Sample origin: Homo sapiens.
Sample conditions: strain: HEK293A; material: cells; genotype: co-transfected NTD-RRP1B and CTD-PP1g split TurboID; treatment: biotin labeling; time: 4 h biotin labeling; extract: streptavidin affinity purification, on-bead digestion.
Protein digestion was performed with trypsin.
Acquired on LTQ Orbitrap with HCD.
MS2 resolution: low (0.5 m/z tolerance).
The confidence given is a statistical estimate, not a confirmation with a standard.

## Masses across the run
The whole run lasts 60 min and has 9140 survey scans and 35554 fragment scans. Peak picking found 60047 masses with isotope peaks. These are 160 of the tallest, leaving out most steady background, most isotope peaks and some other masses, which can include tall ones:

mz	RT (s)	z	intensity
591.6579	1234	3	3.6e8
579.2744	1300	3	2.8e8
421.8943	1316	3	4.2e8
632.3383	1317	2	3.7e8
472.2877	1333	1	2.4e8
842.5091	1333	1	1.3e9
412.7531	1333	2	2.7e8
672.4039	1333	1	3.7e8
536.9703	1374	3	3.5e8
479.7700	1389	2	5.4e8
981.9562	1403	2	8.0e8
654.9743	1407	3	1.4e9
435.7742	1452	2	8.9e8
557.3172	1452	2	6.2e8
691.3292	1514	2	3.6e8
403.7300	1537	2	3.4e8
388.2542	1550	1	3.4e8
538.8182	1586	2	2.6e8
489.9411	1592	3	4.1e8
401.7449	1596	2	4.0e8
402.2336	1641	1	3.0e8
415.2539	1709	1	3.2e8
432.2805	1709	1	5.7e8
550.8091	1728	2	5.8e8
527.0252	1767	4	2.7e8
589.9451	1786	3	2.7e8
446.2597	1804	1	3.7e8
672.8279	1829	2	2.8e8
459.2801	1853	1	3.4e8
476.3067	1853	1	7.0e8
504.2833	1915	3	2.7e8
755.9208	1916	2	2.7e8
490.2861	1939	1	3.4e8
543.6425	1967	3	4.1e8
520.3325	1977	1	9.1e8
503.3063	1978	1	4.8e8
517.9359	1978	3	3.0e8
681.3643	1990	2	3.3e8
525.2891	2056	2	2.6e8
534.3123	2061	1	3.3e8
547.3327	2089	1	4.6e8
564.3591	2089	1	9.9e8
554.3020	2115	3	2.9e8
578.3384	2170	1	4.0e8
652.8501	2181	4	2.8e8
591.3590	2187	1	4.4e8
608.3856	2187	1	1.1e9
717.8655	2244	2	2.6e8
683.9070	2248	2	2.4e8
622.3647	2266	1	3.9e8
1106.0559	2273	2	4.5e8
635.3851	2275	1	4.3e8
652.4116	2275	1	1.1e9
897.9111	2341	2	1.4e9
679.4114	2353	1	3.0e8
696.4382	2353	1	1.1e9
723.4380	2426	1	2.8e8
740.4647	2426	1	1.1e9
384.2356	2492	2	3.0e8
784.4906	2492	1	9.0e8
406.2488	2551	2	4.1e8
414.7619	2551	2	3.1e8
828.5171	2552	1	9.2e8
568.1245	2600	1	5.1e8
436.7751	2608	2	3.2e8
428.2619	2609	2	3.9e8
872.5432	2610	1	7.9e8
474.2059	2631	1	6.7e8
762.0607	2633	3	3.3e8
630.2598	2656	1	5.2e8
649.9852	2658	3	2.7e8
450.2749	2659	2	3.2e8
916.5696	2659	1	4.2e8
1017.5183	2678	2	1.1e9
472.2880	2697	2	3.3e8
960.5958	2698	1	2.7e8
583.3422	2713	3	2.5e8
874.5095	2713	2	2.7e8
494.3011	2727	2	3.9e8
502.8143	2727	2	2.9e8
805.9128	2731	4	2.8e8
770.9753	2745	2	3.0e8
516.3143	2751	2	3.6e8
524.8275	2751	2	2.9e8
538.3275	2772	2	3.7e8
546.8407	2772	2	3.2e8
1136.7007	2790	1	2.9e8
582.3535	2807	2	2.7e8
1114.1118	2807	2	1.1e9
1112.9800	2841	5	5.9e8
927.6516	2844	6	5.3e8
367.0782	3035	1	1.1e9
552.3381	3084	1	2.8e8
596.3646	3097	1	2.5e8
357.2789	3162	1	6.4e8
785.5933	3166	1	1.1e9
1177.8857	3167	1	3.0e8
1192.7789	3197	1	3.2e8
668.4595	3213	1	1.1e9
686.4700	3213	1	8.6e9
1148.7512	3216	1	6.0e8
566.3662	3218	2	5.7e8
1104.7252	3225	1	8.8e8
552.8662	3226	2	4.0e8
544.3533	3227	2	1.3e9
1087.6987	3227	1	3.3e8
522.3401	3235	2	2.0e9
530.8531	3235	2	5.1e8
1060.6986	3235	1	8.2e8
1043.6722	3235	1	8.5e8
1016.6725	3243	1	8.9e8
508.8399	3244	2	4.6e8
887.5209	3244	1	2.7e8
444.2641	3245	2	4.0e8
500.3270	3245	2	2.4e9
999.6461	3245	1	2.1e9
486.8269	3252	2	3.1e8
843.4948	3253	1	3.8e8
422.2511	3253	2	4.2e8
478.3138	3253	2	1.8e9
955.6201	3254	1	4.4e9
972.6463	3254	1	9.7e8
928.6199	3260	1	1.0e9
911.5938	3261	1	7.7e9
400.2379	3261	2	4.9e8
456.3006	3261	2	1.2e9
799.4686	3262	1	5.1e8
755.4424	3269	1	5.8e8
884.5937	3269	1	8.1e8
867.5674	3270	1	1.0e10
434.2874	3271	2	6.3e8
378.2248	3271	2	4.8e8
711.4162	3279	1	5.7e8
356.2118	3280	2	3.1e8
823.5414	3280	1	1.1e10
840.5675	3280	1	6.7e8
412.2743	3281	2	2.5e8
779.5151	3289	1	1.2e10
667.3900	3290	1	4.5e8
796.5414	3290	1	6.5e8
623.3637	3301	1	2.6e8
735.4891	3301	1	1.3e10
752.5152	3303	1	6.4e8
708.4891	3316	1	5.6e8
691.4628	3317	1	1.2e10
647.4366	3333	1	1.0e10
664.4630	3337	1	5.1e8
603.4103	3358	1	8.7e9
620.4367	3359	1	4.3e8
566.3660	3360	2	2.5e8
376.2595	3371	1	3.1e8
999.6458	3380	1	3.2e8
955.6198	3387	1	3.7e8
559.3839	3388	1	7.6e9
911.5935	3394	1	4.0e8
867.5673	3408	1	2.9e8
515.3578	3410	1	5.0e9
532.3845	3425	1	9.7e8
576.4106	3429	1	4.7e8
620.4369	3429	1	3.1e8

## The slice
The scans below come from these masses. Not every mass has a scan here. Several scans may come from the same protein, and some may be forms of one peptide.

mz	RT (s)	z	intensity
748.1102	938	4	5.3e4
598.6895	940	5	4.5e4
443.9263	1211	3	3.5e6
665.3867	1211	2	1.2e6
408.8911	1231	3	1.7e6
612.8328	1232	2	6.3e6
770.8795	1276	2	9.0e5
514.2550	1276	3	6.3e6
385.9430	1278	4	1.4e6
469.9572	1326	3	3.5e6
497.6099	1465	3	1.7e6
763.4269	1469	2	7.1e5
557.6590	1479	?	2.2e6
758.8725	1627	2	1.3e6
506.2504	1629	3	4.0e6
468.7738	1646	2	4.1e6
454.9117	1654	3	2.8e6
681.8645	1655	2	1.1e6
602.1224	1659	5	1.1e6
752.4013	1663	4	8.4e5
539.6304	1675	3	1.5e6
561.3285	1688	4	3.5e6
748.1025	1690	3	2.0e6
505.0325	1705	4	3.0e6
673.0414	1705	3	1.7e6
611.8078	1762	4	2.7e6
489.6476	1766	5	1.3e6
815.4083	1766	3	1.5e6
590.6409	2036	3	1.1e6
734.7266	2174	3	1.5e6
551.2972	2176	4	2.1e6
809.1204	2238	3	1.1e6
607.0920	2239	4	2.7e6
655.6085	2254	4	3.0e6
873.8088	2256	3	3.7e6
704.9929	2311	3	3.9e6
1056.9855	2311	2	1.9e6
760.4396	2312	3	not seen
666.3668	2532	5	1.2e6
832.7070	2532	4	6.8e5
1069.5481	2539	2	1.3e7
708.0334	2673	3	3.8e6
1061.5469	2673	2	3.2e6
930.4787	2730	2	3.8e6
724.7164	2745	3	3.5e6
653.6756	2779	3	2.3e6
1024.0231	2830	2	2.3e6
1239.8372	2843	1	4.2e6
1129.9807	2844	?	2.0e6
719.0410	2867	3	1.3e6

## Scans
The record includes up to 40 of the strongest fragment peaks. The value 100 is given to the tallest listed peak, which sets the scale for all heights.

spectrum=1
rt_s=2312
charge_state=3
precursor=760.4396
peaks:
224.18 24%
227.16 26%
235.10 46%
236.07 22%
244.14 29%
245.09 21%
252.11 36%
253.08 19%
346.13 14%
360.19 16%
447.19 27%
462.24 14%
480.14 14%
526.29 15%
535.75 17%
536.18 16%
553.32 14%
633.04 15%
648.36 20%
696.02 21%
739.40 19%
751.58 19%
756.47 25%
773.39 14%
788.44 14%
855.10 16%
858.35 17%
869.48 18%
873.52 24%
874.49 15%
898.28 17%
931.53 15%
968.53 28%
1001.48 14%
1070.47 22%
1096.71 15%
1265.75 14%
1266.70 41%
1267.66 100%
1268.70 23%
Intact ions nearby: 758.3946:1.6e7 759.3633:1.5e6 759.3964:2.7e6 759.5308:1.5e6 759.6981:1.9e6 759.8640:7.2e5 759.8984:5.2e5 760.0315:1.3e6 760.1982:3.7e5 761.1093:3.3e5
Explained peaks:
- y2, 244.14
- y6, 756.47
- y7, 869.48
- y8, 968.53
- y9, 1096.71
- y13^2+, 788.44
- y13^3+, 526.29
- b2, 227.16
- b10, 1070.47
- b10^2+, 535.75
- y6-17, 739.40
Best candidate: ILVGHALHNDLKVLFLDHPK
Assignment confidence: 0.90
From: RNA exonuclease 4 (REXO4, Q9GZR2)

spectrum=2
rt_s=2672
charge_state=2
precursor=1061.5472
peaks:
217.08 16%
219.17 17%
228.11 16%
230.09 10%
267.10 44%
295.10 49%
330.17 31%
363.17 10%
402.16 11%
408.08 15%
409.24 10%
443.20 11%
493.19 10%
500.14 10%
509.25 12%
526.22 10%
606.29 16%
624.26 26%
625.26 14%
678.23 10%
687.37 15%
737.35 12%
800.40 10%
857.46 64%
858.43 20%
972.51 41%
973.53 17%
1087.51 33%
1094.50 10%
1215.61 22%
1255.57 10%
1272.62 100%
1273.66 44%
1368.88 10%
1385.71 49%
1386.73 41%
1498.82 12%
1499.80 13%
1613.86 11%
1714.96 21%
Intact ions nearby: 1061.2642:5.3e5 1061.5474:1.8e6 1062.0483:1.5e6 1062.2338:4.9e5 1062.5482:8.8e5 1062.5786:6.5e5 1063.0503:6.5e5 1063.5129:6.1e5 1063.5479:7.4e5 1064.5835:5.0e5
Explained peaks:
- y3, 402.16
- y6, 687.37
- y7, 800.40
- y8, 857.46
- y9, 972.51
- y10, 1087.51
- y11, 1215.61
- y12, 1272.62
- y13, 1385.71
- y14, 1498.82
- y15, 1613.86
- y16, 1714.96
- b2, 295.10
- b3, 408.08
- b4, 509.25
- b5, 624.26
- b6, 737.35
- y12-17, 1255.57
- b5-18, 606.29
- a2, 267.10
- b5 iso1, 625.26
- y8 iso1, 858.43
- y9 iso1, 973.53
- y12 iso1, 1273.66
- y13 iso1, 1386.73
- y14 iso1, 1499.80
Best candidate: YMITDIIGKDDGLGVENLR
Assignment confidence: 0.99
From: Acetyl-CoA carboxylase 2 (ACACB, O00763)

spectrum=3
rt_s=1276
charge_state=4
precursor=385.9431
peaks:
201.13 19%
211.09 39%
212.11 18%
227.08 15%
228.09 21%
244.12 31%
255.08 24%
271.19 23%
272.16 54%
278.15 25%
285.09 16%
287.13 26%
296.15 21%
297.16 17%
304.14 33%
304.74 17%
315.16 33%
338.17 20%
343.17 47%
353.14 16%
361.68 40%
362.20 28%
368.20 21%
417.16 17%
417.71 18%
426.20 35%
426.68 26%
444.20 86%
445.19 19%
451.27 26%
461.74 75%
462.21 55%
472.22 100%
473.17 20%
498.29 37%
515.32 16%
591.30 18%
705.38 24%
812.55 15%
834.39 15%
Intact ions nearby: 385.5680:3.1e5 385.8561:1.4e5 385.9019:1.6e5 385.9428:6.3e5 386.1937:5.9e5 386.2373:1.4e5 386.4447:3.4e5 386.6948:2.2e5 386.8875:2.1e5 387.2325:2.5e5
Explained peaks:
- y2, 338.17
- y3, 451.27
- y4^2+, 304.14
- y5^2+, 361.68
- y6^2+, 426.20
- y7^2+, 461.74
- b2, 228.09
- b3, 343.17
- b4, 472.22
- y5-17, 705.38
- y6-17, 834.39
- b2-17, 211.09
- a3, 315.16
- b4 iso1, 473.17
Best candidate: ARDEFAEDRIYR
Assignment confidence: 0.99
From: Acetyl-CoA carboxylase 2 (ACACB, O00763)

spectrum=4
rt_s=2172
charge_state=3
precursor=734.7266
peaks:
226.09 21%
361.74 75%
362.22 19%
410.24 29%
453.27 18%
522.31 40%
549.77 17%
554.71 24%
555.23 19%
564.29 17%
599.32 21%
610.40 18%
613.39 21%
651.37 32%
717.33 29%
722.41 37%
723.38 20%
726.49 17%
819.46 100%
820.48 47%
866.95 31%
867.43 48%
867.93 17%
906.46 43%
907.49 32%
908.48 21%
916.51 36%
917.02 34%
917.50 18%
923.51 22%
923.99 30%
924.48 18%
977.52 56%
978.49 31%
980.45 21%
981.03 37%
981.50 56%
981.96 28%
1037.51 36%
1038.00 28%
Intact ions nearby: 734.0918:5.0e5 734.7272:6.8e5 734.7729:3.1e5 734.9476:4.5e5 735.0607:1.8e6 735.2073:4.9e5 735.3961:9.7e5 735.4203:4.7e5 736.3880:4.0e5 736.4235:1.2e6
Explained peaks:
- y4, 522.31
- y5, 651.37
- y6, 722.41
- y6^2+, 361.74
- y7, 819.46
- y7^2+, 410.24
- y8, 906.46
- y9, 977.52
- y15^2+, 867.43
- y16^2+, 923.51
- y17^2+, 981.03
- y18^2+, 1037.51
- b9^2+, 564.29
- b10^2+, 613.39
- b4-17, 453.27
- y6 iso1, 723.38
- y7 iso1, 820.48
- y9 iso1, 978.49
Best candidate: KLDLHRDFTVASPAEFVTR
Assignment confidence: 0.99
From: Acetyl-CoA carboxylase 2 (ACACB, O00763)

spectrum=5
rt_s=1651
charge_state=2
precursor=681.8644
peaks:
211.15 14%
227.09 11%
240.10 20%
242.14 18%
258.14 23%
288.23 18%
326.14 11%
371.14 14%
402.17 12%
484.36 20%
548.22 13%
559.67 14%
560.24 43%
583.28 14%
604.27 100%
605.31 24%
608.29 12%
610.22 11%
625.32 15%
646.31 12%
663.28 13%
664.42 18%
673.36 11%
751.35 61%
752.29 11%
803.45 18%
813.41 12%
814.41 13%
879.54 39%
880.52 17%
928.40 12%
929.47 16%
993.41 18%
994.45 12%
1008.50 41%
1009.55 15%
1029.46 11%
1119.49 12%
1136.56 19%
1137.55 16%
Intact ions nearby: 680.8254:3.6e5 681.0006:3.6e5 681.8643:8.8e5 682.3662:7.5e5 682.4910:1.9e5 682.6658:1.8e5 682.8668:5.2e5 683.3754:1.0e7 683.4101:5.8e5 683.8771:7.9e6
Explained peaks:
- y5, 604.27
- y6, 751.35
- y7, 879.54
- y8, 1008.50
- y9, 1136.56
- y10^2+, 625.32
- b2, 227.09
- b4, 484.36
- y9-17, 1119.49
- y5 iso1, 605.31
- y6 iso1, 752.29
- y7 iso1, 880.52
- y8 iso1, 1009.55
- y9 iso1, 1137.55
Best candidate: LLQEKFPNMSR
Assignment confidence: 0.99
From: Suppressor of SWI4 1 homolog (PPAN, Q9NQ55)

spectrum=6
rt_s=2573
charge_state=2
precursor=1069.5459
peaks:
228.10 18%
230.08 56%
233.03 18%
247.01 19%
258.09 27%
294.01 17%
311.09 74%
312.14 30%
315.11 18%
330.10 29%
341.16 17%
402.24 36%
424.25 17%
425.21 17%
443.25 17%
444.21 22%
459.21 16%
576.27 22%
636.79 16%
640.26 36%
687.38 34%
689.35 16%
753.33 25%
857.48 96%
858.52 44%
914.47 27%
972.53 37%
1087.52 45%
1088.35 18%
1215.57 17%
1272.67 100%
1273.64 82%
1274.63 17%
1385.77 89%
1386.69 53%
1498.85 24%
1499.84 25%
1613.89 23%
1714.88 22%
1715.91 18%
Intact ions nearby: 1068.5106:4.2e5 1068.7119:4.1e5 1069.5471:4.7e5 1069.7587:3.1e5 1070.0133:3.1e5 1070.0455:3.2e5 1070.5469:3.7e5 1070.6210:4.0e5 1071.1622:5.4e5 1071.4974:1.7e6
Relative to scan 2, the neutral mass is about 16.00 Da heavier. The peaks in common include that scan's y9, y10, y11, y12, y13, y14, y15 and y16. Shifted by that mass: scan 2's b2 to 311.09, b3 to 424.25, b5 to 640.26, b6 to 753.33.
Explained peaks:
- y3, 402.24
- y6, 687.38
- y8, 857.48
- y9, 972.53
- y10, 1087.52
- y11, 1215.57
- y12, 1272.67
- y12^2+, 636.79
- y13, 1385.77
- y14, 1498.85
- y15, 1613.89
- y16, 1714.88
- y17^2+, 914.47
- b2, 311.09
- b3, 424.25
- b5, 640.26
- b6, 753.33
- y8 iso1, 858.52
- y10 iso1, 1088.35
- y12 iso1, 1273.64
- y13 iso1, 1386.69
- y14 iso1, 1499.84
- y16 iso1, 1715.91
Best candidate: YM[Oxidation]ITDIIGKDDGLGVENLR
Assignment confidence: 0.99
From: Acetyl-CoA carboxylase 2 (ACACB, O00763)

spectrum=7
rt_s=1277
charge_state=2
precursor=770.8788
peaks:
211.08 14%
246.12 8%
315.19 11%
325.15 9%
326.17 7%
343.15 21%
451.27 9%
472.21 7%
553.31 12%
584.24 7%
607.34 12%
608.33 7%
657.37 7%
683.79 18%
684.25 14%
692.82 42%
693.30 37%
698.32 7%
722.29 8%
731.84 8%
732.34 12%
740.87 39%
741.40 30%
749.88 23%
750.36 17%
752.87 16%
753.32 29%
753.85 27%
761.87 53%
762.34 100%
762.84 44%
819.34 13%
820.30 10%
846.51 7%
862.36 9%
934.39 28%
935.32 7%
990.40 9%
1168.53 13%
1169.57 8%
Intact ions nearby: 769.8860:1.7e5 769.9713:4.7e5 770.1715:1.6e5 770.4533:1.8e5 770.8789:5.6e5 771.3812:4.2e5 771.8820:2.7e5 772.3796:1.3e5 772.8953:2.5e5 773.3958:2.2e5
Same neutral mass as scan 3, in a different charge state and at about the same time. Shared peaks include scan 3's b3, b4 and y3.
Explained peaks:
- y3, 451.27
- y4, 607.34
- y5, 722.29
- y10^2+, 657.37
- b3, 343.15
- b4, 472.21
- b7, 819.34
- b8, 934.39
- b11^2+, 683.79
- b2-17, 211.08
- b3-18, 325.15
- a3, 315.19
- parent-18^2+, 762.34
- y4 iso1, 608.33
- b8 iso1, 935.32
Best candidate: ARDEFAEDRIYR
Assignment confidence: 0.99
From: Acetyl-CoA carboxylase 2 (ACACB, O00763)

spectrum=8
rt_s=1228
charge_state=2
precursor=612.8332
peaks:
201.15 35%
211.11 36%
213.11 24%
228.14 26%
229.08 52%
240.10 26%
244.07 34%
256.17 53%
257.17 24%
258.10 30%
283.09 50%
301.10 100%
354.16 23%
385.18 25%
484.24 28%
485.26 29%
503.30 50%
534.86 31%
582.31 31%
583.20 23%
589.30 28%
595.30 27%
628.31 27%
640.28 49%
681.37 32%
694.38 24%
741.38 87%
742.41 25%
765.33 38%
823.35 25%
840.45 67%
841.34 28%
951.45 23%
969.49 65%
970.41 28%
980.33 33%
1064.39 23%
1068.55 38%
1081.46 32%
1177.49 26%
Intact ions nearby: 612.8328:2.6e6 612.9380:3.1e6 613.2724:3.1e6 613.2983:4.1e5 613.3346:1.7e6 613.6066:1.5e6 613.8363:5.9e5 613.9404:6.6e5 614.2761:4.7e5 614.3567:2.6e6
Explained peaks:
- y4, 503.30
- y5, 640.28
- y6, 741.38
- y7, 840.45
- y8, 969.49
- y9, 1068.55
- y9^2+, 534.86
- b3, 256.17
- b4, 385.18
- b5, 484.24
- y2-17, 258.10
- y7-17, 823.35
- y8-18, 951.45
- a3, 228.14
- a7, 694.38
- y4-18 or y8^2+, 485.26
- y6 iso1, 742.41
- y7 iso1, 841.34
- y8 iso1, 970.41
Best candidate: GVVEVTHDLQK
Assignment confidence: 0.99
From: Serpin H1 (SERPINH1, P50454)

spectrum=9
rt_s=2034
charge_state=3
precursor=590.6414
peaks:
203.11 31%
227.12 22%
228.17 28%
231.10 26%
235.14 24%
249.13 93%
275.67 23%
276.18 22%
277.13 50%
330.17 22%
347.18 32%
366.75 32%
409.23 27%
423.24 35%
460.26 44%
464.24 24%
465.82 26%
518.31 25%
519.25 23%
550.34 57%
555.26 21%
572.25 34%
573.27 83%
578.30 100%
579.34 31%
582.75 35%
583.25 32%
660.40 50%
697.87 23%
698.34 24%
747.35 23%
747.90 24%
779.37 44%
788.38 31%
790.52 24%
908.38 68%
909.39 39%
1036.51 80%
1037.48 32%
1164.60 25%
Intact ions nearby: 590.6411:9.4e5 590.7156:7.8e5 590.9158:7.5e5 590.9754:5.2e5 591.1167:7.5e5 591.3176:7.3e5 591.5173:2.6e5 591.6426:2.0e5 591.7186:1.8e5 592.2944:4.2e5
Explained peaks:
- y4, 464.24
- y6, 779.37
- y7, 908.38
- y8, 1036.51
- y9, 1164.60
- y9^2+, 582.75
- y11^2+, 698.34
- y11^3+, 465.82
- y12^2+, 747.35
- b2, 277.13
- y2-18, 228.17
- a2, 249.13
- y7 iso1, 909.39
- y8 iso1, 1037.48
Best candidate: LYVMVKKEWESMAR
Assignment confidence: 0.99
From: RNA exonuclease 4 (REXO4, Q9GZR2)

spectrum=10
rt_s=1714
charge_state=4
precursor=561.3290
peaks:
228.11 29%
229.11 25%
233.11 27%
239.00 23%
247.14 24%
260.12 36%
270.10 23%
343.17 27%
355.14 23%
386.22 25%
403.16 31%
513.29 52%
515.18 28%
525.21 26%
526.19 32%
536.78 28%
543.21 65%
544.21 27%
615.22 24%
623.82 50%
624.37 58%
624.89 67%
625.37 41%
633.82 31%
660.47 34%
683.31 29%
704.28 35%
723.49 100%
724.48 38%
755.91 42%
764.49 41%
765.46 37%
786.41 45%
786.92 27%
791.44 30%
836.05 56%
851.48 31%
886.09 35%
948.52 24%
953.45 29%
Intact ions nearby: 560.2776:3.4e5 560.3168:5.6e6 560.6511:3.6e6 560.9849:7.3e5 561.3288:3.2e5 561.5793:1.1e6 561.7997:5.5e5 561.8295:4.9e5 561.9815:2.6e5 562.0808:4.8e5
Explained peaks:
- y4, 513.29
- y6, 723.49
- y7, 851.48
- y13^2+, 786.41
- y14^2+, 836.05
- y16^3+, 623.82
- y6 iso1, 724.48
Best candidate: NASTVVVSDKYNLKPIPLKR
Assignment confidence: 0.85
Could also be: none of these (0.15)
From: Serine/threonine-protein phosphatase 1 regulatory subunit 10 (PPP1R10, Q96QC0)

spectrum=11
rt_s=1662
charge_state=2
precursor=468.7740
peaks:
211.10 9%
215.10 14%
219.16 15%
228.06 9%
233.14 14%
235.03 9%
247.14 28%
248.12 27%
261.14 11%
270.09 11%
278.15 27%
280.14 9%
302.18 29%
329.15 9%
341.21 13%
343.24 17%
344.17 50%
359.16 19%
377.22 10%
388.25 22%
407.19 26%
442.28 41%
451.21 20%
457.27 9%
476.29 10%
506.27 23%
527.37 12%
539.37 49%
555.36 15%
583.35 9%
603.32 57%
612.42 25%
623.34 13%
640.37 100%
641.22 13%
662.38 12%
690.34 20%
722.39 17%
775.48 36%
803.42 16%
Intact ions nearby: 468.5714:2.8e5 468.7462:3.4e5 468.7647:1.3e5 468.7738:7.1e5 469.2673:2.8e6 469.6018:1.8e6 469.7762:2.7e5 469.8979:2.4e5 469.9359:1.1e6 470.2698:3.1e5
Explained peaks:
- y3, 377.22
- y4, 476.29
- y5, 623.34
- y6, 722.39
- b2, 215.10
- y3-18, 359.16
Best candidate: TIVFVETK
Assignment confidence: 0.70
Could also be: TLVFVETK (0.20)
I/L variants: identical fragment masses.
From: Probable ATP-dependent RNA helicase DDX5 (DDX5, P17844) (or a close relative)

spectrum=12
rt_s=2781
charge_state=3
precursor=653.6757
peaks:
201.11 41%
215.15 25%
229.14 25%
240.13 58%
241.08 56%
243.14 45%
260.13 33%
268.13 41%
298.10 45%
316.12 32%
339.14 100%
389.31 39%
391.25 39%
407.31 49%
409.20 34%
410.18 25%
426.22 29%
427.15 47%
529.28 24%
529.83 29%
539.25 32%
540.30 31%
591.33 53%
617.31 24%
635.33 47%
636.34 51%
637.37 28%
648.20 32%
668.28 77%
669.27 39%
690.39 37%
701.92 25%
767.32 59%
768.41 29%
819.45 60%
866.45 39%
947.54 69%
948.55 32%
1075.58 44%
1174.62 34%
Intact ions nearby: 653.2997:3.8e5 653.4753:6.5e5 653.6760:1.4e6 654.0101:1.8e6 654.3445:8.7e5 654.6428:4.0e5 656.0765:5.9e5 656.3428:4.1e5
Explained peaks:
- y2, 260.13
- y3, 391.25
- y5, 591.33
- y6, 690.39
- y7, 819.45
- y8, 947.54
- y9, 1075.58
- y10, 1174.62
- y12^2+, 701.92
- b11^2+, 635.33
- b3-17, 298.10
- b4-18, 426.22
- b4-17, 427.15
- b5-18, 539.25
- b6-18, 668.28
- b7-18, 767.32
- a5 or y9-18^2+, 529.28
- b6-18 iso1, 669.27
- b7-18 iso1, 768.41
- y8 iso1, 948.55
Best candidate: QGEELEVVQKEVAEMLK
Assignment confidence: 0.99
From: RNA exonuclease 4 (REXO4, Q9GZR2)

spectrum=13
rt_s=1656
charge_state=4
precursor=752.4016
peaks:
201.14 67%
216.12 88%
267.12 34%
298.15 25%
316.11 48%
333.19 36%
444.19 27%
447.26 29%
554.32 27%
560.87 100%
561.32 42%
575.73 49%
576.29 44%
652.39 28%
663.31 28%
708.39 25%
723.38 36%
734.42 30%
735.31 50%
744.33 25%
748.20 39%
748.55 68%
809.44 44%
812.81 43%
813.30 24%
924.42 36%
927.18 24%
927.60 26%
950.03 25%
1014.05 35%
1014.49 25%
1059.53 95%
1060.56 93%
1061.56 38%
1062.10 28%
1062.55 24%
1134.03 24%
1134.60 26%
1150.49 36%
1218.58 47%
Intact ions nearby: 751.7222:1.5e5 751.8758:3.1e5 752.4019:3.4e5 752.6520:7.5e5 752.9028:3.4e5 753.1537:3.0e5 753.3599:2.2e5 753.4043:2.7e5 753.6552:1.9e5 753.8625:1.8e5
Explained peaks:
- y2, 333.19
- y3, 447.26
- y6, 809.44
- y7, 924.42
- y9, 1150.49
- y9^2+, 575.73
- y19^2+, 1062.10
- y19^3+, 708.39
- y21^2+, 1134.03
- y23^2+, 1218.58
- y23^3+, 812.81
- y26^3+, 927.18
- b3, 316.11
- b4, 444.19
- b3-18, 298.15
- b5-18, 554.32
- a2, 201.14
- b6-17 or b20^3+, 652.39
- b7-17 or b15-18^2+, 723.38
- parent-18^4+, 748.20
Best candidate: EVSKKPASGPGAVVRPPKAPEDFSQNWK
Assignment confidence: 0.99
From: RNA exonuclease 4 (REXO4, Q9GZR2)

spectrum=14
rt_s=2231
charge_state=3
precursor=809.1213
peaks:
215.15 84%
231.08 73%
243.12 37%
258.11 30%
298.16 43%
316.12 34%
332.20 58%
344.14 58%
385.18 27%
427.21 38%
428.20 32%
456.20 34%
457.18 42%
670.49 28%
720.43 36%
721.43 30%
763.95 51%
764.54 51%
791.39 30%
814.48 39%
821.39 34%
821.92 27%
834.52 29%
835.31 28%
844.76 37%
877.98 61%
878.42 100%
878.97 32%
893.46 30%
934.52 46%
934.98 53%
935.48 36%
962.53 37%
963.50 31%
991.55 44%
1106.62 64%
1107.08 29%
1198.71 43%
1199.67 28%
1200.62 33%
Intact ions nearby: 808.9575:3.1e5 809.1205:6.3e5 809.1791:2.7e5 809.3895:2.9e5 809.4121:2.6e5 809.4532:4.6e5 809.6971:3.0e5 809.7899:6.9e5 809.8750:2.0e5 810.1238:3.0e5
Explained peaks:
- y3, 332.20
- y6, 720.43
- y7, 834.52
- y8, 962.53
- y10, 1198.71
- y13^2+, 763.95
- y14^2+, 821.39
- y15^2+, 878.42
- y16^2+, 934.98
- y17^2+, 991.55
- b2, 215.15
- b3, 316.12
- b3-18, 298.16
- b4-18, 427.21
- y10 iso1, 1199.67
Best candidate: TLTELILDAQEHVKNPYKGKK
Assignment confidence: 0.99
From: Nucleolar transcription factor 1 (UBTF, P17480)

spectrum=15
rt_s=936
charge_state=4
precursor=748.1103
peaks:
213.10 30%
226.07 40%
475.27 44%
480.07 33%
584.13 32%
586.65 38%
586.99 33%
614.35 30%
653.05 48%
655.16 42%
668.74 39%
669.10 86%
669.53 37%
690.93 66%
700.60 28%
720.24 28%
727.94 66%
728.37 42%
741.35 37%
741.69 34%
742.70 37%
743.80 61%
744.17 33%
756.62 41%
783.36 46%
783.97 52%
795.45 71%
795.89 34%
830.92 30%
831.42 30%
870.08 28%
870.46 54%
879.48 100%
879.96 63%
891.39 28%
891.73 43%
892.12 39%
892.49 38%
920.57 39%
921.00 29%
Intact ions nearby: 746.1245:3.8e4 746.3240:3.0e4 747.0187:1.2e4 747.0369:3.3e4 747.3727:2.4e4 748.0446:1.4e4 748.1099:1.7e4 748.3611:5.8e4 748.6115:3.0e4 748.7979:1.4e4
Explained peaks:
- y5, 475.27
- y16^2+, 795.45
- y17^2+, 830.92
- y18^2+, 879.48
- y26^3+, 891.73
- y27^3+, 920.57
- b2-18, 213.10
- b14-18^2+, 720.24
- a6, 614.35
- parent-18^4+, 743.80
Best candidate: ETSPQVKGEEM[Oxidation]PAGKDQEASRGSVPSGSK
Assignment confidence: 0.90
From: RNA exonuclease 4 (REXO4, Q9GZR2)

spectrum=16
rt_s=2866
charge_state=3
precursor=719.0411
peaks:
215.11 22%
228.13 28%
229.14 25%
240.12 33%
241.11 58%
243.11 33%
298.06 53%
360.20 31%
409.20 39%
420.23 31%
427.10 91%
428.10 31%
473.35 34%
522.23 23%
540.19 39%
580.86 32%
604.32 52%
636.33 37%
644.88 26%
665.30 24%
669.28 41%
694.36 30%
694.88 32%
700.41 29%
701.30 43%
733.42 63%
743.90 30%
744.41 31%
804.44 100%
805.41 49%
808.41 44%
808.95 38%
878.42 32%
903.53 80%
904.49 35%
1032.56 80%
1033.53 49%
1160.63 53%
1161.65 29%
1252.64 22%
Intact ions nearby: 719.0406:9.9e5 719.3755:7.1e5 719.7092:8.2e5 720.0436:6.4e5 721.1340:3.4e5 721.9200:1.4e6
Explained peaks:
- y3, 360.20
- y4, 473.35
- y5, 604.32
- y6, 733.42
- y7, 804.44
- y8, 903.53
- y9, 1032.56
- y10, 1160.63
- y10^2+, 580.86
- y11^2+, 644.88
- y12^2+, 694.88
- y13^2+, 744.41
- y14^2+, 808.41
- b3, 298.06
- b4, 427.10
- b5, 540.19
- b6, 669.28
- b11, 1252.64
- y2-17, 215.11
- b5-18, 522.23
- b4 iso1, 428.10
- y7 iso1, 805.41
- y8 iso1, 904.49
- y9 iso1, 1033.53
- y10 iso1, 1161.65
Best candidate: [Gln->pyro-Glu]-QGEELEVVQKEVAEMLKGR
Assignment confidence: 0.99
From: RNA exonuclease 4 (REXO4, Q9GZR2)

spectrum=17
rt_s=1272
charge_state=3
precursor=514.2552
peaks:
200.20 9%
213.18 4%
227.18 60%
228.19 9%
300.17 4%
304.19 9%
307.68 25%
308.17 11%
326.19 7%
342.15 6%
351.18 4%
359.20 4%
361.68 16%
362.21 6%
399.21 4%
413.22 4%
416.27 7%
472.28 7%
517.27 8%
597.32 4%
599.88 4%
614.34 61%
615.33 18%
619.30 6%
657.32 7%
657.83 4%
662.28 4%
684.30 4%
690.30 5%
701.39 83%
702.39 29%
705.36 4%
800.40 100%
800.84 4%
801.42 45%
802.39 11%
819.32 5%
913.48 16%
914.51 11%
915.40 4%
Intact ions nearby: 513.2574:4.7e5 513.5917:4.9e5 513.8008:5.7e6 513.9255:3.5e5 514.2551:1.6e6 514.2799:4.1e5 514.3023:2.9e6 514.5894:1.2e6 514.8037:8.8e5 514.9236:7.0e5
The same neutral mass as scan 3, at another charge and at about the same time. Recurring here: that scan's b4, y4^2+ and y5^2+.
Explained peaks:
- y4^2+, 304.19
- y5^2+, 361.68
- y7^3+, 308.17
- y9^2+, 599.88
- y10^2+, 657.32
- b4, 472.28
- b5, 619.30
- b6, 690.30
- b7, 819.32
- y5-17, 705.36
- b3-17, 326.19
- a2, 200.20
Best candidate: ARDEFAEDRIYR
Assignment confidence: 0.99
From: Acetyl-CoA carboxylase 2 (ACACB, O00763)

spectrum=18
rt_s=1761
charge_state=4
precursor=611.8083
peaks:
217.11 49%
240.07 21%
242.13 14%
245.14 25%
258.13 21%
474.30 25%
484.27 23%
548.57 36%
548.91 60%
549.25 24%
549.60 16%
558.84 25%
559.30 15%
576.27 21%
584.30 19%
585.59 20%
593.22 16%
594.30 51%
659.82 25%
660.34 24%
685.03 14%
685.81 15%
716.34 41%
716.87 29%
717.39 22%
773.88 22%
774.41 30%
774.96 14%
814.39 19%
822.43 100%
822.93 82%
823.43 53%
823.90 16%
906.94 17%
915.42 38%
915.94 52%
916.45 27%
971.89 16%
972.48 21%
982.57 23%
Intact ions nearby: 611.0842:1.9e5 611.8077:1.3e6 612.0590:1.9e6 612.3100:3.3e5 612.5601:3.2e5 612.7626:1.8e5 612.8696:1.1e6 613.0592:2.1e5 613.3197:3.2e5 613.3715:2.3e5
Explained peaks:
- y4, 474.30
- y9^2+, 558.84
- y11^2+, 659.82
- y12^2+, 716.34
- y13^2+, 773.88
- y14^2+, 822.43
- y14^3+, 548.91
- y16^2+, 915.94
- y17^2+, 972.48
- b2, 245.14
- b4-18, 484.27
- a2, 217.11
Best candidate: LMEQLGEPDLSDKDRKDLEGR
Assignment confidence: 0.99
From: Acetyl-CoA carboxylase 2 (ACACB, O00763)

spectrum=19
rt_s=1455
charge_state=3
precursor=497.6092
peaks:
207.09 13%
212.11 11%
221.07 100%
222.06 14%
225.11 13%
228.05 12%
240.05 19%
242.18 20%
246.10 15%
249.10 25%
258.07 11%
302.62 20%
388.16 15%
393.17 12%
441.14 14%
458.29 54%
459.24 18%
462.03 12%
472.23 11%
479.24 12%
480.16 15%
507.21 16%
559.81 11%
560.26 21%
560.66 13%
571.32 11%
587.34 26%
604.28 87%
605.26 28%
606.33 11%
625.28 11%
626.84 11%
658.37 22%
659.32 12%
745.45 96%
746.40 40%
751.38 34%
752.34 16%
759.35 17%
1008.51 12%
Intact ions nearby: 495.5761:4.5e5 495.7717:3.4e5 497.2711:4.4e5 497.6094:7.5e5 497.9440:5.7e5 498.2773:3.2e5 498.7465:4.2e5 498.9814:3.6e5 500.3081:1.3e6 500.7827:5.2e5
Relative to scan 5, the neutral mass is about 128.09 Da heavier. The peaks in common include scan 5's y5, y6, y8 and y10^2+.
Explained peaks:
- y3, 393.17
- y4, 507.21
- y5, 604.28
- y5^2+, 302.62
- y6, 751.38
- y8, 1008.51
- y10^2+, 625.28
- y5-17, 587.34
- b2-17, 225.11
- b2 or b4^2+, 242.18
- y5 iso1, 605.26
- y6 iso1, 752.34
Best candidate: KLLQEKFPNMSR
Assignment confidence: 0.99
From: Suppressor of SWI4 1 homolog (PPAN, Q9NQ55)

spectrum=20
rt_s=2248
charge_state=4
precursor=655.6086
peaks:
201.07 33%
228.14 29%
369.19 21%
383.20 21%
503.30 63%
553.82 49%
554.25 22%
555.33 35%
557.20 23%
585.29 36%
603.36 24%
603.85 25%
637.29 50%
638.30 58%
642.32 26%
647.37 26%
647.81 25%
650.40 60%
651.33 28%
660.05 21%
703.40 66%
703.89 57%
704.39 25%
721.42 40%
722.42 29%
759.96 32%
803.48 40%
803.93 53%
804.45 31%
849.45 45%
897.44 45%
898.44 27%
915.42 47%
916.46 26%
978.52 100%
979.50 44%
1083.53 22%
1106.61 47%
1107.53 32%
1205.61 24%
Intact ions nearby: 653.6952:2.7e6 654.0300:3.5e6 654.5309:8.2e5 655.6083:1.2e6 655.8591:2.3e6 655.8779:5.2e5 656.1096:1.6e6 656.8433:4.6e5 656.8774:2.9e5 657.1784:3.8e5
Explained peaks:
- y5, 503.30
- y6, 650.40
- y7, 721.42
- y8, 849.45
- y9, 978.52
- y10, 1106.61
- y10^2+, 553.82
- y11, 1205.61
- y11^2+, 603.36
- y12^2+, 660.05
- y13^2+, 703.40
- y14^2+, 759.96
- y15^2+, 803.93
- b5, 555.33
- b6, 642.32
- b9, 915.42
- b9-18, 897.44
- b11-18, 1083.53
- b9 iso1, 916.46
- y9 iso1, 979.50
- y10 iso1, 1107.53
Best candidate: KQLGQSEGSVSLSLVKEQAFGGLTR
Assignment confidence: 0.99
From: RNA exonuclease 4 (REXO4, Q9GZR2)

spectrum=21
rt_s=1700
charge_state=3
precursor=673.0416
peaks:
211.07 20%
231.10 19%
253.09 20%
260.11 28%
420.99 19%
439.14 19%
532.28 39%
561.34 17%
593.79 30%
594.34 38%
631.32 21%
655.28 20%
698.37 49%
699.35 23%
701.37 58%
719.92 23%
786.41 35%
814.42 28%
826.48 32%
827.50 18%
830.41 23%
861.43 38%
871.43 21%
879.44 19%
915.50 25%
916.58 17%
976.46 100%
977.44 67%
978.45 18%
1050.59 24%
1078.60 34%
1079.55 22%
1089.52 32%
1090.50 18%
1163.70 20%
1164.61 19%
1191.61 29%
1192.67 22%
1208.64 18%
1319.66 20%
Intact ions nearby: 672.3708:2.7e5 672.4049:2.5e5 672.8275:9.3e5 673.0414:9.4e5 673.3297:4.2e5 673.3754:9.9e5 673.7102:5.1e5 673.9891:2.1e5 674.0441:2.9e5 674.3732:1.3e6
Explained peaks:
- y2, 260.11
- y5, 561.34
- y6, 698.37
- y7, 826.48
- b6, 701.37
- b7, 814.42
- b8, 915.50
- b9, 1078.60
- b10, 1191.61
- b11, 1319.66
- b13^2+, 786.41
- b14^2+, 830.41
- b15^2+, 879.44
- b12-18^2+, 719.92
- y6 iso1, 699.35
- y7 iso1, 827.50
- b8 iso1, 916.58
- b9 iso1, 1079.55
- b10 iso1, 1192.67
Best candidate: STIRENITYLKHDSVLK
Assignment confidence: 0.99
From: Acetyl-CoA carboxylase 2 (ACACB, O00763)

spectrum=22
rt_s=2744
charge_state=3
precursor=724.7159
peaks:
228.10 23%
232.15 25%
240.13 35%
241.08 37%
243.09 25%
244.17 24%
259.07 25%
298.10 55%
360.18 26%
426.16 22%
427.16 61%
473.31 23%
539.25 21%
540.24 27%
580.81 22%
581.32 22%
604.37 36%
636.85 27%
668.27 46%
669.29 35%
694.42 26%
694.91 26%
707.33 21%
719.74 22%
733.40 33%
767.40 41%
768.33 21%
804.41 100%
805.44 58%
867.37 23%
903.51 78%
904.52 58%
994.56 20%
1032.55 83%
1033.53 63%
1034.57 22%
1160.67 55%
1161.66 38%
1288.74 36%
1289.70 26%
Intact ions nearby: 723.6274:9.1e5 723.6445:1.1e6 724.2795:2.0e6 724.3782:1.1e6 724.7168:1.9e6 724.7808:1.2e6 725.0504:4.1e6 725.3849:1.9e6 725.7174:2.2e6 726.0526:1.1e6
Compared with scan 16, this peptide measures about 17.02 Da heavier. Recurring here: scan 16's y5, y6, y7, y8, y9, y10, y10^2+ and y12^2+.
Explained peaks:
- y2, 232.15
- y3, 360.18
- y4, 473.31
- y5, 604.37
- y6, 733.40
- y7, 804.41
- y8, 903.51
- y9, 1032.55
- y10, 1160.67
- y10^2+, 581.32
- y11, 1288.74
- y12^2+, 694.42
- b3-17, 298.10
- b4-18, 426.16
- b4-17, 427.16
- b5-18, 539.25
- b5-17, 540.24
- b6-18, 668.27
- b7-18, 767.40
- b8-17, 867.37
- y7 iso1, 805.44
- y8 iso1, 904.52
- y9 iso1, 1033.53
- y10 iso1, 1161.66
- y11 iso1, 1289.70
Best candidate: QGEELEVVQKEVAEMLKGR
Assignment confidence: 0.99
From: RNA exonuclease 4 (REXO4, Q9GZR2)

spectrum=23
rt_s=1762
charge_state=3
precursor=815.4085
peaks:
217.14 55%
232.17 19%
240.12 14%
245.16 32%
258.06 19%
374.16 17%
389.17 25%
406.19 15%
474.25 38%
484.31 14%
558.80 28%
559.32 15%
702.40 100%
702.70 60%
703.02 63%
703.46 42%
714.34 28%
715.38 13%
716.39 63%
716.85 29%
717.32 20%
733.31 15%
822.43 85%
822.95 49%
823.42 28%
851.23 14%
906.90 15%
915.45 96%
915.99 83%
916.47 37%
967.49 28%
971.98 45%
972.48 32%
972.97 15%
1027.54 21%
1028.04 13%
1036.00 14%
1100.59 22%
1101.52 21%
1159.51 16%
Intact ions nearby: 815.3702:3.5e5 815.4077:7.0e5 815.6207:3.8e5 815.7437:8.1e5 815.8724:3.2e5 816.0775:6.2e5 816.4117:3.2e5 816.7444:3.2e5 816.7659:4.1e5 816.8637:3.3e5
Same neutral mass as scan 18, at another charge and at about the same time. The peaks in common include scan 18's b2, y4, y9^2+, y12^2+, y14^2+, y16^2+ and y17^2+.
Explained peaks:
- y2, 232.17
- y4, 474.25
- y9^2+, 558.80
- y12^2+, 716.39
- y14^2+, 822.43
- y16^2+, 915.45
- y17^2+, 971.98
- y18^2+, 1036.00
- y19^2+, 1100.59
- b2, 245.16
- b3, 374.16
- b4-18, 484.31
- a2, 217.14
Best candidate: LMEQLGEPDLSDKDRKDLEGR
Assignment confidence: 0.99
From: Acetyl-CoA carboxylase 2 (ACACB, O00763)

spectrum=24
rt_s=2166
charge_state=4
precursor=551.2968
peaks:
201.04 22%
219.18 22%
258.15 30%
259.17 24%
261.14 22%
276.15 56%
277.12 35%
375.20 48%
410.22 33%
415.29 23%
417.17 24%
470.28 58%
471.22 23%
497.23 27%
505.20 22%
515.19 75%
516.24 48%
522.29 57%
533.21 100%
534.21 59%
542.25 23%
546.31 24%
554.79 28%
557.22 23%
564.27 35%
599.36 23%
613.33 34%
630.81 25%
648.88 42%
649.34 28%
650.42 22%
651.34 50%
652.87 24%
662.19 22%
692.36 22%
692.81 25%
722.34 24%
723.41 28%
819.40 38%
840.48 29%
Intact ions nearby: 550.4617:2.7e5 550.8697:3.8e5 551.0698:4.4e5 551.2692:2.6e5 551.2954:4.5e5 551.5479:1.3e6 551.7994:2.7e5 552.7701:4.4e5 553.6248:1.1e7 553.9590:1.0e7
The same neutral mass as scan 4, in a different charge state and at about the same time. Recurring here: that scan's b9^2+, b10^2+, y4, y5, y6, y7 and y7^2+.
Explained peaks:
- y2, 276.15
- y3, 375.20
- y4, 522.29
- y5, 651.34
- y6, 722.34
- y7, 819.40
- y7^2+, 410.22
- b4, 470.28
- b9^2+, 564.27
- b10^2+, 613.33
- b11^2+, 648.88
- b12^2+, 692.81
- b9-18^2+, 554.79
- b4 iso1, 471.22
Best candidate: KLDLHRDFTVASPAEFVTR
Assignment confidence: 0.99
From: Acetyl-CoA carboxylase 2 (ACACB, O00763)

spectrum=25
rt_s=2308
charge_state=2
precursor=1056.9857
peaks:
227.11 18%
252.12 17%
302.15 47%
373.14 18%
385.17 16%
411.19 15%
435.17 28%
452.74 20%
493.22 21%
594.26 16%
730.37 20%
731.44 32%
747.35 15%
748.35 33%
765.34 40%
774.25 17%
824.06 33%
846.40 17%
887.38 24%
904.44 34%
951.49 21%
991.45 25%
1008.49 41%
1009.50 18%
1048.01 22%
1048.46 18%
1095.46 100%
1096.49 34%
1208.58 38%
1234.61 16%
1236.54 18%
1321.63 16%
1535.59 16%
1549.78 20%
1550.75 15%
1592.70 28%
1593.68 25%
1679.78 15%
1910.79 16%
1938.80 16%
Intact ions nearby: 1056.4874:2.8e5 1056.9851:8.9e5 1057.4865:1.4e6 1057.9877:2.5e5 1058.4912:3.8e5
Explained peaks:
- y3, 435.17
- y6, 748.35
- y7, 904.44
- y20^2+, 991.45
- b3, 302.15
- b4, 373.14
- b17, 1549.78
- b20, 1938.80
- y6-18, 730.37
- y7-17, 887.38
- y10-17, 1236.54
- y15-17, 1535.59
- y16-17, 1592.70
- parent-18^2+, 1048.01
- b17 iso1, 1550.75
- y16-17 iso1, 1593.68
Best candidate: MGLAMGGGGGASFDRAIEMER
Assignment confidence: 0.90
From: Heterogeneous nuclear ribonucleoprotein M (HNRNPM, P52272)

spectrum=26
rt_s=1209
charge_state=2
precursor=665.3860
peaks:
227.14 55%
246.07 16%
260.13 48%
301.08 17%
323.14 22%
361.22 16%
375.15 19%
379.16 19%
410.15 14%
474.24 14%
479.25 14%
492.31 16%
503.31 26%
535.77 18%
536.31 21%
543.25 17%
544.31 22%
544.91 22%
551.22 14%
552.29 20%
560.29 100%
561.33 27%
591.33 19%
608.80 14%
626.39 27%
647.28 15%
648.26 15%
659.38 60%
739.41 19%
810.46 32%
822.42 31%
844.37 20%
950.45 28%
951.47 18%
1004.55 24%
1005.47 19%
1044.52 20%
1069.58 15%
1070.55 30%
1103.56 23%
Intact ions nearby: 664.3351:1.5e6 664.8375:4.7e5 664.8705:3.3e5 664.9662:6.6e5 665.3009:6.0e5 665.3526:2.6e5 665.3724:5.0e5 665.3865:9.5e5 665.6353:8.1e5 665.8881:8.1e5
Against scan 1, the neutral mass is about 949.54 Da lighter. The peaks in common include that scan's b2, b10 and b10^2+.
Explained peaks:
- y2, 260.13
- y3, 375.15
- y5, 626.39
- y6, 739.41
- y7, 810.46
- y8^2+, 474.24
- y9, 1004.55
- y10, 1103.56
- y10^2+, 552.29
- y11^2+, 608.80
- b2, 227.14
- b6, 591.33
- b10, 1070.55
- b10^2+, 535.77
- a5, 492.31
- y9 iso1, 1005.47
Best candidate: ILVGHALHNDLK
Assignment confidence: 0.99
From: RNA exonuclease 4 (REXO4, Q9GZR2)

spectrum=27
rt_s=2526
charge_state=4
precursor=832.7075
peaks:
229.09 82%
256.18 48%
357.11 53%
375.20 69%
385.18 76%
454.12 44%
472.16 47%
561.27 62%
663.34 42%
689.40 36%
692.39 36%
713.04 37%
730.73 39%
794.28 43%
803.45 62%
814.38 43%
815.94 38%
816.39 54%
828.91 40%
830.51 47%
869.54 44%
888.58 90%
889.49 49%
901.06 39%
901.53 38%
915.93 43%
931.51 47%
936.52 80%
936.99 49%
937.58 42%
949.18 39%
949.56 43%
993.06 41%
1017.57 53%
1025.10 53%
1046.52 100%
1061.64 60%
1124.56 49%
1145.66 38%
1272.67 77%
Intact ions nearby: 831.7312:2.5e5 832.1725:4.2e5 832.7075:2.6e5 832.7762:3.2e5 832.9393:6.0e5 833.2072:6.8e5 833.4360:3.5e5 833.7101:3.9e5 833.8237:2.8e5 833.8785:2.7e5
Explained peaks:
- y3, 375.20
- y5, 561.27
- y6, 689.40
- y7, 803.45
- y8, 931.51
- y9, 1046.52
- y15^2+, 816.39
- y17^2+, 901.06
- y18^2+, 936.52
- y19^2+, 993.06
- y20^2+, 1061.64
- y26^3+, 949.18
- y28^3+, 1025.10
- b3, 256.18
- b4, 385.18
Best candidate: GVVEVTHDLQKHLAGLGLTEAIDKNKADLSR
Assignment confidence: 0.99
From: Serpin H1 (SERPINH1, P50454)

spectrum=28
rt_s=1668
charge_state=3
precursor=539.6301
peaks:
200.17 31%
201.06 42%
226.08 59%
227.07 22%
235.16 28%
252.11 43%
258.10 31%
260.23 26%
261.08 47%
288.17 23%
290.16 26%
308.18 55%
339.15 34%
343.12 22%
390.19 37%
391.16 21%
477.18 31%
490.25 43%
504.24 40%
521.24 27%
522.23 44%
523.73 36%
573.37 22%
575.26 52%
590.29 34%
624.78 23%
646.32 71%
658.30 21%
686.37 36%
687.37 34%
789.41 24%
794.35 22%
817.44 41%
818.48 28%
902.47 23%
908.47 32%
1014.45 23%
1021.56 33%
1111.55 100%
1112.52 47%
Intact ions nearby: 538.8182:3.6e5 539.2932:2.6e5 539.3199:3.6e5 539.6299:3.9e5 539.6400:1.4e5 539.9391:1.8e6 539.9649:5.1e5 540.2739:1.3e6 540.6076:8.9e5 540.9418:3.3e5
Explained peaks:
- y4, 390.19
- y5, 504.24
- y6, 575.26
- y6^2+, 288.17
- y7, 646.32
- y9, 908.47
- y10, 1021.56
- b2, 201.06
- b3, 258.10
- b10^2+, 522.23
- b13^2+, 658.30
- b14^2+, 686.37
- a4, 343.12
Best candidate: AEGIPKIYVAANSGAR
Assignment confidence: 0.99
From: Acetyl-CoA carboxylase 2 (ACACB, O00763)

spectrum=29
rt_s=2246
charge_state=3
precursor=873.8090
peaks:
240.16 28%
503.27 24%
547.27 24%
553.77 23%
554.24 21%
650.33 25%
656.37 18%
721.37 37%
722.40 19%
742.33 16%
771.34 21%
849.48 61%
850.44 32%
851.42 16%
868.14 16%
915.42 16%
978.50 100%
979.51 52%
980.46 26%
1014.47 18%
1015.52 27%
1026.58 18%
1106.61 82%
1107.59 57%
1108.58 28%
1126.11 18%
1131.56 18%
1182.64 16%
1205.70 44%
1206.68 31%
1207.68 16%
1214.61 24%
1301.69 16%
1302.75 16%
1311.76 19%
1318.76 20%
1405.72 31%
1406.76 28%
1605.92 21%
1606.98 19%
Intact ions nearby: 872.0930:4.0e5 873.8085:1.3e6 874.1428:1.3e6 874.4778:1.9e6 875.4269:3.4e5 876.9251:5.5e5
Same neutral mass as scan 20, in a different charge state and at about the same time. Shared peaks include that scan's y5, y6, y7, y8, y9, y10, y10^2+ and y11.
Explained peaks:
- y5, 503.27
- y6, 650.33
- y7, 721.37
- y8, 849.48
- y9, 978.50
- y10, 1106.61
- y10^2+, 553.77
- y11, 1205.70
- y12, 1318.76
- y13, 1405.72
- y15, 1605.92
- b7, 771.34
- b9, 915.42
- b10, 1014.47
- b12, 1214.61
- b13, 1301.69
- b2-17, 240.16
- parent-18^3+, 868.14
- y7 iso1, 722.40
- y8 iso1, 850.44
- y9 iso1, 979.51
- y10 iso1, 1107.59
- y11 iso1, 1206.68
- b13 iso1, 1302.75
- y13 iso1, 1406.76
- y15 iso1, 1606.98
Best candidate: KQLGQSEGSVSLSLVKEQAFGGLTR
Assignment confidence: 0.99
From: RNA exonuclease 4 (REXO4, Q9GZR2)

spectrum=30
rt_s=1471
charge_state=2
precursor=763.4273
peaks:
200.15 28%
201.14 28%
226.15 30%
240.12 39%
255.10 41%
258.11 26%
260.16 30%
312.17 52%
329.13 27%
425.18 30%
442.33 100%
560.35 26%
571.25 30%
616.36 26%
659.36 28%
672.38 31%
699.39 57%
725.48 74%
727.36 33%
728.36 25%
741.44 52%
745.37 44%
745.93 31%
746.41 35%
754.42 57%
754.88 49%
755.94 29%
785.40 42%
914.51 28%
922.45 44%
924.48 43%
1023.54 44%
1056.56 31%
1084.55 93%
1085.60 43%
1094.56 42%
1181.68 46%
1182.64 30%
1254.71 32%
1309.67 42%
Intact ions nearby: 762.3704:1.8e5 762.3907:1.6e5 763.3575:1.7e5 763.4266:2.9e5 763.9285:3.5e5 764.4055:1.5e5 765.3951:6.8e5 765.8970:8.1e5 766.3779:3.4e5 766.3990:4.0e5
Explained peaks:
- y3, 329.13
- y4, 442.33
- y5, 571.25
- y6, 672.38
- y7, 785.40
- b2, 200.15
- b7, 741.44
- b10, 1084.55
- b12, 1254.71
- y4-17, 425.18
- parent-18^2+, 754.42
- b10 iso1, 1085.60
Best candidate: AQQSAVRLTEIGPR
Assignment confidence: 0.99
From: Suppressor of SWI4 1 homolog (PPAN, Q9NQ55)

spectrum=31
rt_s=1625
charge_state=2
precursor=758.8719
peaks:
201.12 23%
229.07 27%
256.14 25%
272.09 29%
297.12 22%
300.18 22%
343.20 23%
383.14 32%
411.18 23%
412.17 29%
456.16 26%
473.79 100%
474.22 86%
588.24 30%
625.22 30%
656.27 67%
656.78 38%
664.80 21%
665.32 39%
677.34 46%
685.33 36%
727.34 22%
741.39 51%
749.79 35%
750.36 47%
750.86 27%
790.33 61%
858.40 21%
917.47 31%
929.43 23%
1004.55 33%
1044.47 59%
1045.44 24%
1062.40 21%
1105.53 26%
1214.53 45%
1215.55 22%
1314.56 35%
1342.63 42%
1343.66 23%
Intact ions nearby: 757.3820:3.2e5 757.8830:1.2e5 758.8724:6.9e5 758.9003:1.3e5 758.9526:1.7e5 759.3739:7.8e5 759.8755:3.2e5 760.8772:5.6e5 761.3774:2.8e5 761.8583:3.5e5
Explained peaks:
- y7, 677.34
- y8, 790.33
- y9^2+, 473.79
- y11^2+, 588.24
- y13^2+, 665.32
- b4, 343.20
- b5, 456.16
- b7, 727.34
- b14, 1342.63
- y9-17, 929.43
- parent-18^2+, 749.79
- b14 iso1, 1343.66
Best candidate: MGPGIDRLGGAGMER
Assignment confidence: 0.99
From: Heterogeneous nuclear ribonucleoprotein M (HNRNPM, P52272)

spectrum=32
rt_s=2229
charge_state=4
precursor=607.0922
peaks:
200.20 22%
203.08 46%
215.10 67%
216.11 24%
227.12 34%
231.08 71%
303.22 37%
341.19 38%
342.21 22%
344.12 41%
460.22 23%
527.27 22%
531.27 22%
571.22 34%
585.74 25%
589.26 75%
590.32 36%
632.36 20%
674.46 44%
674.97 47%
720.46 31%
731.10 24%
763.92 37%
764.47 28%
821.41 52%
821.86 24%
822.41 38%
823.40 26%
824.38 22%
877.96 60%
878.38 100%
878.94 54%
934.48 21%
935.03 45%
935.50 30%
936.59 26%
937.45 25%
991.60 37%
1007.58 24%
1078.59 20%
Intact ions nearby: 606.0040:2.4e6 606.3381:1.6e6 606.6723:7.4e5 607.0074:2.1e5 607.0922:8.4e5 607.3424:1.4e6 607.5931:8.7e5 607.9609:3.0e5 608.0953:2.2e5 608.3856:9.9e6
Same neutral mass as scan 14, at another charge and at about the same time. Shared peaks include that scan's b2, y6, y13^2+, y14^2+, y15^2+ and y16^2+.
Explained peaks:
- y4, 460.22
- y6, 720.46
- y13^2+, 763.92
- y14^2+, 821.41
- y15^2+, 878.38
- y15^3+, 585.74
- y16^2+, 934.48
- b2, 215.10
- y9^2+ or b14^3+, 531.27
Best candidate: TLTELILDAQEHVKNPYKGKK
Assignment confidence: 0.90
From: Nucleolar transcription factor 1 (UBTF, P17480)

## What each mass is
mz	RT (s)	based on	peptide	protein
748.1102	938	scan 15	ETSPQVKGEEM[Oxidation]PAGKDQEASRGSVPSGSK	REXO4
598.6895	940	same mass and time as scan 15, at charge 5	ETSPQVKGEEM[Oxidation]PAGKDQEASRGSVPSGSK	REXO4
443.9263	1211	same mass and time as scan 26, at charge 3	ILVGHALHNDLK	REXO4
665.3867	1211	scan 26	ILVGHALHNDLK	REXO4
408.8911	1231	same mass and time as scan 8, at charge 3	GVVEVTHDLQK	SERPINH1
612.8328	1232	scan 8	GVVEVTHDLQK	SERPINH1
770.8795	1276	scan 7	ARDEFAEDRIYR	ACACB
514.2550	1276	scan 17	ARDEFAEDRIYR	ACACB
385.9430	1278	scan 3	ARDEFAEDRIYR	ACACB
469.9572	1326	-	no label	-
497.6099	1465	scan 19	KLLQEKFPNMSR	PPAN
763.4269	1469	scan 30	AQQSAVRLTEIGPR	PPAN
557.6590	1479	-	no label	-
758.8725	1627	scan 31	MGPGIDRLGGAGMER	HNRNPM
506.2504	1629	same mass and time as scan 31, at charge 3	MGPGIDRLGGAGMER	HNRNPM
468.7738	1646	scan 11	TIVFVETK (I or L uncertain)	DDX5 (or a close relative)
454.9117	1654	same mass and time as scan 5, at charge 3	LLQEKFPNMSR	PPAN
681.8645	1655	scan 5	LLQEKFPNMSR	PPAN
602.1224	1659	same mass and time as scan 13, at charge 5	EVSKKPASGPGAVVRPPKAPEDFSQNWK	REXO4
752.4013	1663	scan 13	EVSKKPASGPGAVVRPPKAPEDFSQNWK	REXO4
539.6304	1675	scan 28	AEGIPKIYVAANSGAR	ACACB
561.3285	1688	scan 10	NASTVVVSDKYNLKPIPLKR	PPP1R10
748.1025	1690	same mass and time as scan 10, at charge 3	NASTVVVSDKYNLKPIPLKR	PPP1R10
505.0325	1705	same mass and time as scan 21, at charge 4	STIRENITYLKHDSVLK	ACACB
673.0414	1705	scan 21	STIRENITYLKHDSVLK	ACACB
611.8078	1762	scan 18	LMEQLGEPDLSDKDRKDLEGR	ACACB
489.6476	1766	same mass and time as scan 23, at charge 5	LMEQLGEPDLSDKDRKDLEGR	ACACB
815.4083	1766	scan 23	LMEQLGEPDLSDKDRKDLEGR	ACACB
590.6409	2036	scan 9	LYVMVKKEWESMAR	REXO4
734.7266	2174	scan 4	KLDLHRDFTVASPAEFVTR	ACACB
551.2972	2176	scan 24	KLDLHRDFTVASPAEFVTR	ACACB
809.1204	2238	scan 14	TLTELILDAQEHVKNPYKGKK	UBTF
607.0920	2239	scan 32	TLTELILDAQEHVKNPYKGKK	UBTF
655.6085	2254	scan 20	KQLGQSEGSVSLSLVKEQAFGGLTR	REXO4
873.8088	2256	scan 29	KQLGQSEGSVSLSLVKEQAFGGLTR	REXO4
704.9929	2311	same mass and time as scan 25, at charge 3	MGLAMGGGGGASFDRAIEMER	HNRNPM
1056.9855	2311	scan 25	MGLAMGGGGGASFDRAIEMER	HNRNPM
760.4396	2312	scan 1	ILVGHALHNDLKVLFLDHPK	REXO4
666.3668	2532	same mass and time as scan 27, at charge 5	GVVEVTHDLQKHLAGLGLTEAIDKNKADLSR	SERPINH1
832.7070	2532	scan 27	GVVEVTHDLQKHLAGLGLTEAIDKNKADLSR	SERPINH1
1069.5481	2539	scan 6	YM[Oxidation]ITDIIGKDDGLGVENLR	ACACB
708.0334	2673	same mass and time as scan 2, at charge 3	YMITDIIGKDDGLGVENLR	ACACB
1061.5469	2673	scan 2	YMITDIIGKDDGLGVENLR	ACACB
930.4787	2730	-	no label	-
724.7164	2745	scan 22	QGEELEVVQKEVAEMLKGR	REXO4
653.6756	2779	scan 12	QGEELEVVQKEVAEMLK	REXO4
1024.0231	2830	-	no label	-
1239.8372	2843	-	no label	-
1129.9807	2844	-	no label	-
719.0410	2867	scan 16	[Gln->pyro-Glu]-QGEELEVVQKEVAEMLKGR	REXO4

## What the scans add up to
- Scans 1, 9, 12, 13, 15, 16, 20, 22, 26 and 29: 8 peptides of RNA exonuclease 4 (REXO4, Q9GZR2). These scans cover residues 44-71, 109-137, 218-242, 303-341 and 393-406 of its 422 residues.
- Scans 2, 3, 4, 6, 7, 17, 18, 21, 23, 24 and 28: 6 peptides of Acetyl-CoA carboxylase 2 (ACACB, O00763). These scans cover residues 235-253, 1479-1490, 1819-1834, 1891-1909, 2258-2278 and 2397-2413 of its 2458 residues.
- Scans 5, 19 and 30: 3 peptides of Suppressor of SWI4 1 homolog (PPAN, Q9NQ55). These scans cover residues 212-223 and 265-278 of its 473 residues.
- Scans 8 and 27: 2 peptides of Serpin H1 (SERPINH1, P50454). These scans cover residues 309-339 of its 418 residues.
- Scans 25 and 31: 2 peptides of Heterogeneous nuclear ribonucleoprotein M (HNRNPM, P52272). These scans cover residues 404-418 and 607-627 of its 730 residues.